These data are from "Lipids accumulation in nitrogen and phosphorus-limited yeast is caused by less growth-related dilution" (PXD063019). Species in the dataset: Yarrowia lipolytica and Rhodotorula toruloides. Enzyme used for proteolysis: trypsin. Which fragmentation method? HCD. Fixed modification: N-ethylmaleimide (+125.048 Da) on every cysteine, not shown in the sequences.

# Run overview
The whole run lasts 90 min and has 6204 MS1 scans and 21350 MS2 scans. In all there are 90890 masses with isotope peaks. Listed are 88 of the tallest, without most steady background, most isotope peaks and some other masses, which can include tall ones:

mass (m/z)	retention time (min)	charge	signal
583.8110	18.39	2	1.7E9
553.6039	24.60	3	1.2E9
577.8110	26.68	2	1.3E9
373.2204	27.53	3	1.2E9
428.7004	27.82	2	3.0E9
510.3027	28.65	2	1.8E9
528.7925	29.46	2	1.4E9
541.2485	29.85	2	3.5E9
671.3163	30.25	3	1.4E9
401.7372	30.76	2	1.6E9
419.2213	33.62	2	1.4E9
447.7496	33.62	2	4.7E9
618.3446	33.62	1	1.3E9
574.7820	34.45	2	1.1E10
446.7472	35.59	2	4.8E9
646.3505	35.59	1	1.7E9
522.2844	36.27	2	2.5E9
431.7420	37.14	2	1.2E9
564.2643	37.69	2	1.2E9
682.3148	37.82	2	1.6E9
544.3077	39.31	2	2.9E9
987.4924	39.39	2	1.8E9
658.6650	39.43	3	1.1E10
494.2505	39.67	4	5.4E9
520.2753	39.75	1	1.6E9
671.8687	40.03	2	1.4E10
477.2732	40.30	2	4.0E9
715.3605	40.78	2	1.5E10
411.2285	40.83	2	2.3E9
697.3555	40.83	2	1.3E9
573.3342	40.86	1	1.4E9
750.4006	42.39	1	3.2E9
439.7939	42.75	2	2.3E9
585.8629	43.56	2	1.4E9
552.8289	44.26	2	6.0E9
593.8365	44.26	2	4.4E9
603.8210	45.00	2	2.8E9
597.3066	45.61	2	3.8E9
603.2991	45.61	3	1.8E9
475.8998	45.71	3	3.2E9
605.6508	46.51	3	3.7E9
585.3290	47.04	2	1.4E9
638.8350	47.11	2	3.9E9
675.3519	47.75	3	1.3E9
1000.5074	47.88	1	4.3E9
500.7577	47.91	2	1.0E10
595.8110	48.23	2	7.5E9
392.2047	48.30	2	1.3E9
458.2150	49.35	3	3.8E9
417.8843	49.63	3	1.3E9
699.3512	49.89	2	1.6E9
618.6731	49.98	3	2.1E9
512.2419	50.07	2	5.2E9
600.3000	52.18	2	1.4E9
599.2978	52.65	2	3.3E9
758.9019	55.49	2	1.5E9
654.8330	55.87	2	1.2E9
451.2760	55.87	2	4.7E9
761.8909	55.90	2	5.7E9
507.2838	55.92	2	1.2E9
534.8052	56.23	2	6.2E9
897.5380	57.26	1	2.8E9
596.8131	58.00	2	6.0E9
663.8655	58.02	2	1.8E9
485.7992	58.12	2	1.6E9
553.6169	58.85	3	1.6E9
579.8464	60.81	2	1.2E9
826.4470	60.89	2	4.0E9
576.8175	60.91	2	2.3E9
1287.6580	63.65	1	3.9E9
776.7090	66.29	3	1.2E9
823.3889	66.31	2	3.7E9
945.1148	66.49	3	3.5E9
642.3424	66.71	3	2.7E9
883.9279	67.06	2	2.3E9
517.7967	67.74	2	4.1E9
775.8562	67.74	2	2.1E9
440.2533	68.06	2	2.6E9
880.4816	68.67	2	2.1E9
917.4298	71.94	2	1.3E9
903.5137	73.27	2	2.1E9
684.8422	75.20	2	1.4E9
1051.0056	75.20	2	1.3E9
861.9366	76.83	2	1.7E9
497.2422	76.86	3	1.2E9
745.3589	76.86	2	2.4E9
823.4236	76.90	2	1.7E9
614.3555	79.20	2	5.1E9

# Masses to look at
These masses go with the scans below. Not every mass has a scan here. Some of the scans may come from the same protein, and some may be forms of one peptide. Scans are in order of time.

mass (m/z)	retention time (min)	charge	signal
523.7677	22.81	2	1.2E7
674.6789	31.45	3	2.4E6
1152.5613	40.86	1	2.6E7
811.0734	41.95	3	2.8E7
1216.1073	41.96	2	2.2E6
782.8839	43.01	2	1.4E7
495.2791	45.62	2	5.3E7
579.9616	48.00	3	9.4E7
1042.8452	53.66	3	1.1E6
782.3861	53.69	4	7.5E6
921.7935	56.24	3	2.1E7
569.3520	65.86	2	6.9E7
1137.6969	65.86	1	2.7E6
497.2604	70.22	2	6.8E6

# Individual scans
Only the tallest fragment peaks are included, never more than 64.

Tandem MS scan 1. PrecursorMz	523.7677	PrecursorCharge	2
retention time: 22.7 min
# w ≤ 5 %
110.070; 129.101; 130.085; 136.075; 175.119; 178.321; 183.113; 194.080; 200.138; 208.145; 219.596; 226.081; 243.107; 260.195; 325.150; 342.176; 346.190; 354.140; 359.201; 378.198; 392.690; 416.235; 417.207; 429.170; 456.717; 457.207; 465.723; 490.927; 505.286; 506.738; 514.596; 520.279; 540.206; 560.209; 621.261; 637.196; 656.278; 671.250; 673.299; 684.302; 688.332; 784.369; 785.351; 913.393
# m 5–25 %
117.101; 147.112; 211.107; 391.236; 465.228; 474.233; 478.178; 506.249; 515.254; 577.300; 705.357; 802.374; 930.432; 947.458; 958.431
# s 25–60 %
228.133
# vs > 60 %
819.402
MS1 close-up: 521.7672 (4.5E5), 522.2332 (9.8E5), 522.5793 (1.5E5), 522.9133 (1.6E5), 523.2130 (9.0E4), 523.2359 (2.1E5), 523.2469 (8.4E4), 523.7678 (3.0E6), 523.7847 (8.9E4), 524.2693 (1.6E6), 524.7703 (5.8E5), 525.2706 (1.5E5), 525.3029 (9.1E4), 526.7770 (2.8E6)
Identified fragments: 819.402 y7, 228.133 b2, 465.228 y8-H2O 2+, 930.432 y8-NH3, 577.300 y5, 211.107 b2-NH3, 474.233 y8 2+, 947.458 y8, 705.357 y6, 147.112 y1, 802.374 y7-NH3, 391.236 y3, 515.254 parent-NH3 2+, 688.332 y6-NH3, 260.195 y2, 129.101 y1-H2O, 243.107 internal QN, 429.170 internal NQGE, 342.176 b3, 200.138 a2, 465.723 y8-NH3 2+, 130.085 y1-NH3, 520.279 y4, 325.150 b3-NH3
Best match: VQNQGEMLK, probability 0.99
From: ADP/ATP translocase (Rt10032_c19g6129, A0A511KP11)

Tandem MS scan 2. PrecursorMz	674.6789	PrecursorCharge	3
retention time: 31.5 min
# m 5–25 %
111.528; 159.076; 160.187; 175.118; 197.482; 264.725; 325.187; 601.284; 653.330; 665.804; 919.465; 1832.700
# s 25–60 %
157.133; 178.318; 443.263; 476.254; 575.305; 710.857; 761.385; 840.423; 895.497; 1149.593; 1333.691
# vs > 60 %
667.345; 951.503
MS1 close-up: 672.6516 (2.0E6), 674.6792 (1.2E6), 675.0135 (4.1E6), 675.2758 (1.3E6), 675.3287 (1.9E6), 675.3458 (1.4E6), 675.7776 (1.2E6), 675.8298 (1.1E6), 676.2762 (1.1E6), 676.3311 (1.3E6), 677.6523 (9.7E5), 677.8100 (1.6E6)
Identified fragments: 667.345 y13 2+, 951.503 y9, 476.254 y9 2+, 710.857 y14 2+, 840.423 y17 2+, 575.305 y11 2+, 1149.593 y11, 761.385 y15 2+, 1333.691 y13, 157.133 a2, 919.465 y19 2+, 325.187 b4-H2O, 175.118 y1, 159.076 internal AS
Best match: LASASATSPSPTPSTGSHPLR, probability 0.90
From: CnHHK4 protein (AAT19DRAFT_11443, A0A2S9ZWT2)

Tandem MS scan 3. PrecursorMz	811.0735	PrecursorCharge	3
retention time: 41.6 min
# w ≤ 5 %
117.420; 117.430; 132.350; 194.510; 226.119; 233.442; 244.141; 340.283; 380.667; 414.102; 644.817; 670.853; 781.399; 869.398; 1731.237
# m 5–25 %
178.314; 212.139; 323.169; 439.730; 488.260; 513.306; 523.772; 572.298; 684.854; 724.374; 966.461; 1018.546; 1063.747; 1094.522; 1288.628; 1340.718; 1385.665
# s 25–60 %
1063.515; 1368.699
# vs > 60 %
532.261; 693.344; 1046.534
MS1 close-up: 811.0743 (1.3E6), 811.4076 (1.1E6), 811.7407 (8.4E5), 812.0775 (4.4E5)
Identified fragments: 693.344 y14 2+, 1046.534 b11, 532.261 y11 2+, 1063.515 y11, 1368.699 b14, 1018.546 a11, 966.461 y10, 323.169 internal PPQ, 1288.628 y13, 684.854 b14 2+, 572.298 b12 2+, 523.772 b11 2+, 439.730 b9 2+, 724.374 b7, 644.817 y13 2+, 781.399 b8, 244.141 b2, 226.119 internal PQ
Best match: SRPPSAQGPPAPPQPPSSTGTGFGR, probability 0.90
From: BY PROTMAP: gi|472585584|gb|EMS23135.1| G2/mitotic-specific cyclin 3/4 [Rhodosporidium toruloides NP11] gi|647400732|emb|CDR46453.1| RHTO0S12e04610g1_1 [Rhodosporidium toruloides] (FGENESH: predicted gene_14.74, A0A0K3CNT9)

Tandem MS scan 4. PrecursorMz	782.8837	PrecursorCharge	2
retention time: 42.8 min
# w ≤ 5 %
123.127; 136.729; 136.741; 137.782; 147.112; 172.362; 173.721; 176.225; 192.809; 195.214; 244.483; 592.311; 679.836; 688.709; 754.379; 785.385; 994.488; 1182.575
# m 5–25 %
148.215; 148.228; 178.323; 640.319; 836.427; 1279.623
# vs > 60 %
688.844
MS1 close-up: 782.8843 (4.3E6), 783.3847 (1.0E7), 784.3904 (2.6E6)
Identified fragments: 688.844 y13 2+, 1279.623 y12, 836.427 y7, 640.319 y12 2+, 1182.575 y11, 994.488 y9, 592.311 y5, 679.836 y13-H2O 2+, 147.112 y1
Best match: STPPTSSAPFPQGYK, probability 0.99
From: CnHHK4 protein (AAT19DRAFT_11443, A0A2S9ZWT2)

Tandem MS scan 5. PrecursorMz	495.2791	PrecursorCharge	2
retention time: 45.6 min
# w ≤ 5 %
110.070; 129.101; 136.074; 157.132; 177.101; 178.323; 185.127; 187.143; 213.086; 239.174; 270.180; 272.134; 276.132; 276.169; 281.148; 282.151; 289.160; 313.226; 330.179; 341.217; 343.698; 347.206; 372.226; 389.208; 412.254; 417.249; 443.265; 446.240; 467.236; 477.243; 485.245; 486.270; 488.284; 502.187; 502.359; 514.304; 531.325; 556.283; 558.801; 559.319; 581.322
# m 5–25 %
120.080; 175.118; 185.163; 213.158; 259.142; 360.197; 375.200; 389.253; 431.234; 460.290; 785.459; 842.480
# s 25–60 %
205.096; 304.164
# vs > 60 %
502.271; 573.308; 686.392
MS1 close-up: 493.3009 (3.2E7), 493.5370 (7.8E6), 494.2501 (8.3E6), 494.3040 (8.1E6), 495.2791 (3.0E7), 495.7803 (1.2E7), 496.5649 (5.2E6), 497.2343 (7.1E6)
Identified fragments: 573.308 y6, 686.392 y7, 502.271 y5, 304.164 b3, 205.096 b2, 431.234 y4, 120.080 Imm-F, 842.480 y9, 360.197 y3, 785.459 y8, 185.163 internal VL-CO, 213.158 internal VL, 389.253 a4, 175.118 y1, 460.290 a5, 417.249 b4, 270.180 internal GVL, 341.217 internal GVLA, 486.270 parent-H2O 2+, 177.101 a2, 488.284 b5, 185.127 internal LA, 157.132 internal LA-CO, 343.698 y7 2+, 289.160 y2, 276.169 a3, 272.134 y2-NH3, 531.325 a6, 485.245 y5-NH3, 559.319 b6, 556.283 y6-NH3
Best match: FGVLAAAANR, probability 0.99
From: Condensin complex subunit 2 (FGENESH: predicted gene_15.215, A0A0K3CQ07)

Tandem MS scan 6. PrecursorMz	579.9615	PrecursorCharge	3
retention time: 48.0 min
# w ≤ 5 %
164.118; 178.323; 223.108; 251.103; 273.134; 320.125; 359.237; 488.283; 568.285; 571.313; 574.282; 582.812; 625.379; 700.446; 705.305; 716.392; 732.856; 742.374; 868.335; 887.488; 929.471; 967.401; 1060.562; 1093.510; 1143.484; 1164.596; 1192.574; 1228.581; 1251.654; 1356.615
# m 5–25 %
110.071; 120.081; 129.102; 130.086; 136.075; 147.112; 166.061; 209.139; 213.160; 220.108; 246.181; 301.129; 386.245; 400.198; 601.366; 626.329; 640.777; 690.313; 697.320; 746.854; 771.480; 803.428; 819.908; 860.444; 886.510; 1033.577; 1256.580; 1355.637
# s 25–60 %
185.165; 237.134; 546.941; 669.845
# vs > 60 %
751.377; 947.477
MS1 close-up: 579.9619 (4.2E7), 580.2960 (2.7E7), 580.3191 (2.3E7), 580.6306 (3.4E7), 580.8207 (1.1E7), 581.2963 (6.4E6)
Identified fragments: 751.377 y13 2+, 546.941 y14 3+, 237.134 b2, 669.845 y12 2+, 147.112 y1, 386.245 y7 2+, 110.071 Imm-H, 209.139 a2, 400.198 b3, 746.854 b13 2+, 690.313 b12 2+, 886.510 y8, 771.480 y7, 1033.577 y9, 129.102 y1-H2O, 130.086 y1-NH3, 626.329 y11 2+, 246.181 y2, 120.081 Imm-F, 301.129 internal HY, 136.075 Imm-Y, 819.908 y14 2+, 700.446 y6, 742.374 y13-H2O 2+, 967.401 b8, 273.134 internal HY-CO, 705.305 b6, 574.282 parent-NH3 3+, 1251.654 y11, 223.108 internal YS-CO, 582.812 y10 2+, 251.103 internal YS
Best match: VHYSSMFDAGRQIVK, probability 0.99
From: ADP/ATP translocase (Rt10032_c19g6129, A0A511KP11)
Likely interfering peptide: VISGSDLELAR [z=2] - 213.160 b2, 359.237 y3, 488.283 y4, 601.366 y5, 716.392 y6, 803.428 y7, 860.444 y8, 947.477 y9, 1060.562 y10

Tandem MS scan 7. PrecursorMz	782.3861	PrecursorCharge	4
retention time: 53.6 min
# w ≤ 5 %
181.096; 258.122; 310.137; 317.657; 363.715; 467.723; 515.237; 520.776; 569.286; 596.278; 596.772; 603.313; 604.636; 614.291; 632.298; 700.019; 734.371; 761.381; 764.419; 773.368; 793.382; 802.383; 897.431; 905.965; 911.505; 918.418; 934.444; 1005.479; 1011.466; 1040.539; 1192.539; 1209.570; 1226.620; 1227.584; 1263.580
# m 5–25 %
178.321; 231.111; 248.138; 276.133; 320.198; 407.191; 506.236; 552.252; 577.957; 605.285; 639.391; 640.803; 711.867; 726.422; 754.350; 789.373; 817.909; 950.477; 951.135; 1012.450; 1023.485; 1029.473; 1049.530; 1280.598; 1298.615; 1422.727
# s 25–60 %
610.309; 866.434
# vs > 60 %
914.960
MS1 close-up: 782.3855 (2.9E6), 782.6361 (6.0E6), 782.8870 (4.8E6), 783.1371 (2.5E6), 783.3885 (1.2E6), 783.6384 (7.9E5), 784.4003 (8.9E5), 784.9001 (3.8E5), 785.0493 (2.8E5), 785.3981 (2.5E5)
Identified fragments: 914.960 y18 2+, 866.434 y17 2+, 610.309 y18 3+, 639.391 y6, 951.135 y28 3+, 817.909 y16 2+, 1012.450 b9-NH3, 407.191 internal PPPD, 1298.615 b12, 711.867 y14 2+, 950.477 y19 2+, 1422.727 y14, 248.138 a2, 1049.530 y21 2+, 506.236 b9-H2O 2+, 726.422 y7, 577.957 y17 3+, 1029.473 b9, 1280.598 b12-H2O, 320.198 y6 2+, 640.803 b12-H2O 2+, 276.133 b2, 605.285 b11-H2O 2+, 1040.539 y10, 1011.466 b9-H2O, 1192.539 b23-NH3 2+, 603.313 internal PPPDPV, 897.431 b8-NH3, 363.715 y7 2+, 1226.620 y12, 1227.584 b11, 310.137 internal PPD, 520.776 y10 2+, 1209.570 b11-H2O, 317.657 b6-H2O 2+, 258.122 b2-H2O, 911.505 y9, 905.965 y18-H2O 2+, 700.019 y21 3+, 569.286 y11-H2O 2+, 614.291 b11 2+, 515.237 b9 2+
Best match: QFPAAHVYDPTAPPPDPVADENASPAARPK, probability 0.90
From: Condensin complex subunit 2 (FGENESH: predicted gene_15.215, A0A0K3CQ07)

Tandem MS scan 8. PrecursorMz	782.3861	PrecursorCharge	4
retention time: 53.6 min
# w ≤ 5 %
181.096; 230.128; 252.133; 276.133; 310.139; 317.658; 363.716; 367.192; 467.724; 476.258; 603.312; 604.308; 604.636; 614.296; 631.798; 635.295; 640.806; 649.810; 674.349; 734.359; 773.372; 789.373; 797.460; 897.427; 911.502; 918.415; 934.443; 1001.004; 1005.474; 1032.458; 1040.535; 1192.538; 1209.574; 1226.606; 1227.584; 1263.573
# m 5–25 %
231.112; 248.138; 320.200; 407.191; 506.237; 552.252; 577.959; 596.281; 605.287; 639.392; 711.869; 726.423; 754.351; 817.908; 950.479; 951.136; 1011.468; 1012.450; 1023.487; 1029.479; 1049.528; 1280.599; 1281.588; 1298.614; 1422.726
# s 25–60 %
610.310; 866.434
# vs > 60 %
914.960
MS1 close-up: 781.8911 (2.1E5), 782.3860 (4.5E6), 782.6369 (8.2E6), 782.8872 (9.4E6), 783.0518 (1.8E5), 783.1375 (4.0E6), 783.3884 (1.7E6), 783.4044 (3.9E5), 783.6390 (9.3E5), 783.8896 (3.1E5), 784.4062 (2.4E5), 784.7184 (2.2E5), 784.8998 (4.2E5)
Same precursor as scan 7 and at about the same time. Recurring here: that scan's y16 2+, y17 2+, y17 3+, y18 2+, y18 3+, y19 2+, y21 2+ and y28 3+.
Identified fragments: 914.960 y18 2+, 866.434 y17 2+, 610.310 y18 3+, 639.392 y6, 817.908 y16 2+, 1012.450 b9-NH3, 407.191 internal PPPD, 711.869 y14 2+, 1422.726 y14, 951.136 y28 3+, 1298.614 b12, 248.138 a2, 506.237 b9-H2O 2+, 577.959 y17 3+, 950.479 y19 2+, 1049.528 y21 2+, 1281.588 b12-NH3, 726.423 y7, 605.287 b11-H2O 2+, 1280.599 b12-H2O, 320.200 y6 2+, 1011.468 b9-H2O, 1029.479 b9, 276.133 b2, 640.806 b12-H2O 2+, 1192.538 b23-NH3 2+, 797.460 y8, 897.427 b8-NH3, 603.312 internal PPPDPV, 1226.606 y12, 911.502 y9, 614.296 b11 2+, 1227.584 b11, 317.658 b6-H2O 2+, 649.810 b12 2+, 363.716 y7 2+, 367.192 b7-H2O 2+, 476.258 internal PAAHV, 635.295 b6-NH3, 1209.574 b11-H2O, 734.359 b7-NH3, 1001.004 y20 2+, 310.139 internal PPD
Best match: QFPAAHVYDPTAPPPDPVADENASPAARPK, probability 0.90
From: Condensin complex subunit 2 (FGENESH: predicted gene_15.215, A0A0K3CQ07)

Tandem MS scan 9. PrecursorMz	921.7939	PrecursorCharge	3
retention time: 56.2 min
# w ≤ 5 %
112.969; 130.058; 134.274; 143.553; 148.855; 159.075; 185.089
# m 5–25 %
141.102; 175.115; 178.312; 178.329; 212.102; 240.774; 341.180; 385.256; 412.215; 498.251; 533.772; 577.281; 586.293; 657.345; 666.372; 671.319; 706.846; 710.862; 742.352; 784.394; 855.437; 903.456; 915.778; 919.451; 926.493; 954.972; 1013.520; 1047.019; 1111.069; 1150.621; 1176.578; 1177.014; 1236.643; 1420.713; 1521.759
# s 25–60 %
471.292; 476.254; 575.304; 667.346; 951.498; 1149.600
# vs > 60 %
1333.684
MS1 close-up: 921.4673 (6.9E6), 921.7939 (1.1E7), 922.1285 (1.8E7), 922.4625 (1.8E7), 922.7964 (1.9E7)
Compared with scan 2, this peptide measures about 741.34 Da heavier. Shared peaks include that scan's y9, y9 2+, y11, y11 2+, y13, y13 2+, y14 2+ and y19 2+.
Identified fragments: 1333.684 y13, 951.498 y9, 667.346 y13 2+, 1149.600 y11, 476.254 y9 2+, 575.304 y11 2+, 1111.069 y23 2+, 1420.713 y14, 710.862 y14 2+, 855.437 b9, 1236.643 y12, 742.352 b8, 1176.578 y24 2+, 341.180 b4, 1521.759 y15, 385.256 y3, 919.451 y19 2+, 666.372 y6, 412.215 b5, 1013.520 b11, 1047.019 y22 2+, 954.972 y20 2+, 671.319 b7, 915.778 parent-H2O 3+, 141.102 a2, 159.075 internal AS
Best match: APTAAMQALASASATSPSPTPSTGSHPLR, probability 0.99
From: CnHHK4 protein (AAT19DRAFT_11443, A0A2S9ZWT2)

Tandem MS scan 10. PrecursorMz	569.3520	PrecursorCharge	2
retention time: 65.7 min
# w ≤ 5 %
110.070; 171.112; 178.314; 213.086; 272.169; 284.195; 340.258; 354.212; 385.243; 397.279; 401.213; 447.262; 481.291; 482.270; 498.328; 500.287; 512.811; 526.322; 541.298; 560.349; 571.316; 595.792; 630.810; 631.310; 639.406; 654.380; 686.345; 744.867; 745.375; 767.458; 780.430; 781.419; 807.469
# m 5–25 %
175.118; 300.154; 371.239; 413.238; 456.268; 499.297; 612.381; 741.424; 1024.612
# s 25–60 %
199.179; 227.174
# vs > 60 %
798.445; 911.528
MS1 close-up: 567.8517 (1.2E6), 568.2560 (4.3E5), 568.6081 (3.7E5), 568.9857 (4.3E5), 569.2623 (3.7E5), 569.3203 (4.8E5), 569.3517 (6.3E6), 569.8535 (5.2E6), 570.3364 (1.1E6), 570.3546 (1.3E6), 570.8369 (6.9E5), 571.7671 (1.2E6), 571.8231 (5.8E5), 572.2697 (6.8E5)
Identified fragments: 798.445 y7, 911.528 y8, 199.179 a2, 227.174 b2, 371.239 y3, 456.268 y8 2+, 612.381 y5, 499.297 y4, 741.424 y6, 300.154 internal IGE, 1024.612 y9, 413.238 internal LIGE, 175.118 y1, 171.112 internal IG, 526.322 b5, 340.258 b3, 512.811 y9 2+, 354.212 y3-NH3, 498.328 a5, 284.195 internal LIG, 482.270 y4-NH3, 397.279 b4, 780.430 y7-H2O, 560.349 parent-H2O 2+, 767.458 b7, 781.419 y7-NH3, 447.262 y8-H2O 2+, 639.406 b6
Best match: LLIGELQPVR, probability 0.99
From: Putative regulation of translational elongation-related protein (FGENESH: predicted gene_4.157, A0A0K3CD99)

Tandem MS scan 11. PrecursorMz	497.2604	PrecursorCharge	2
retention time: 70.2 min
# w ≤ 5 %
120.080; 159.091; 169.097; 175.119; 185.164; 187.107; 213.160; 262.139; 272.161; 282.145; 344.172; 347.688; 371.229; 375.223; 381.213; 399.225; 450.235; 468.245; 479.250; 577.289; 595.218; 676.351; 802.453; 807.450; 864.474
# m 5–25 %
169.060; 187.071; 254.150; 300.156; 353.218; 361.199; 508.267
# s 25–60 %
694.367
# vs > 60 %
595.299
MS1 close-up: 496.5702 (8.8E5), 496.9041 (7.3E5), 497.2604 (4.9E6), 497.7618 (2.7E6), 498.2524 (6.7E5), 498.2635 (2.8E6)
Identified fragments: 595.299 y4, 694.367 y5, 508.267 y3, 300.156 b3, 187.071 b2, 361.199 y2, 169.060 b2-H2O, 175.119 y1, 807.450 y6, 282.145 b3-H2O, 185.164 internal LV-CO, 381.213 b4-H2O, 864.474 y7, 468.245 b5-H2O, 347.688 y5 2+, 159.091 Imm-W, 187.107 internal VS, 344.172 y2-NH3, 577.289 y4-H2O, 371.229 a4, 272.161 a3, 120.080 Imm-F, 213.160 internal LV, 169.097 internal VS-H2O, 676.351 y5-H2O, 399.225 b4
Best match: EGLVSFWR, probability 0.99
From: ADP/ATP translocase (Rt10032_c19g6129, A0A511KP11)

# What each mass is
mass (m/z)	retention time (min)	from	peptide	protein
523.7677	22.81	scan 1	VQNQGEMLK	ADP/ATP translocase (A0A511KP11)
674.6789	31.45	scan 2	LASASATSPSPTPSTGSHPLR	CnHHK4 protein (A0A2S9ZWT2)
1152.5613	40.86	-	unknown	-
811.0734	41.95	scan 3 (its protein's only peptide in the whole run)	SRPPSAQGPPAPPQPPSSTGTGFGR	BY PROTMAP: gi|472585584|gb|EMS23135.1| G2/mitotic-specific cyclin 3/4 [Rhodosporidium toruloides NP11] gi|647400732|emb|CDR46453.1| RHTO0S12e04610g1_1 [Rhodosporidium toruloides] (A0A0K3CNT9) (rests on one peptide)
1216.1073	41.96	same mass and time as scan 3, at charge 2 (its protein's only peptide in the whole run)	SRPPSAQGPPAPPQPPSSTGTGFGR	BY PROTMAP: gi|472585584|gb|EMS23135.1| G2/mitotic-specific cyclin 3/4 [Rhodosporidium toruloides NP11] gi|647400732|emb|CDR46453.1| RHTO0S12e04610g1_1 [Rhodosporidium toruloides] (A0A0K3CNT9) (rests on one peptide)
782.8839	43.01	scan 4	STPPTSSAPFPQGYK	CnHHK4 protein (A0A2S9ZWT2)
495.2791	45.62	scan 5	FGVLAAAANR	Condensin complex subunit 2 (A0A0K3CQ07)
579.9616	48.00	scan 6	VHYSSMFDAGRQIVK	ADP/ATP translocase (A0A511KP11)
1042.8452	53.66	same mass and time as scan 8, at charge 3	QFPAAHVYDPTAPPPDPVADENASPAARPK	Condensin complex subunit 2 (A0A0K3CQ07)
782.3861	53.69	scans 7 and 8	QFPAAHVYDPTAPPPDPVADENASPAARPK	Condensin complex subunit 2 (A0A0K3CQ07)
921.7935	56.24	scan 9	APTAAMQALASASATSPSPTPSTGSHPLR	CnHHK4 protein (A0A2S9ZWT2)
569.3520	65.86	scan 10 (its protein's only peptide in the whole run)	LLIGELQPVR	Putative regulation of translational elongation-related protein (A0A0K3CD99) (rests on one peptide)
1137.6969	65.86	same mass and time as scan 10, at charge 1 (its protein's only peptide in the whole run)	LLIGELQPVR	Putative regulation of translational elongation-related protein (A0A0K3CD99) (rests on one peptide)
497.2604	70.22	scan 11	EGLVSFWR	ADP/ATP translocase (A0A511KP11)

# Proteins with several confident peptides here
- Scans 1, 6 and 11: 3 peptides of ADP/ATP translocase (Rt10032_c19g6129, A0A511KP11). These scans cover residues 39-47, 69-76 and 253-267 of its 312 residues.
- Scans 2, 4 and 9: 3 peptides of CnHHK4 protein (AAT19DRAFT_11443, A0A2S9ZWT2). These scans cover residues 698-712 and 2380-2408 of its 2546 residues.
- Scans 5, 7 and 8: 2 peptides of Condensin complex subunit 2 (FGENESH: predicted gene_15.215, A0A0K3CQ07). These scans cover residues 37-46 and 726-755 of its 844 residues.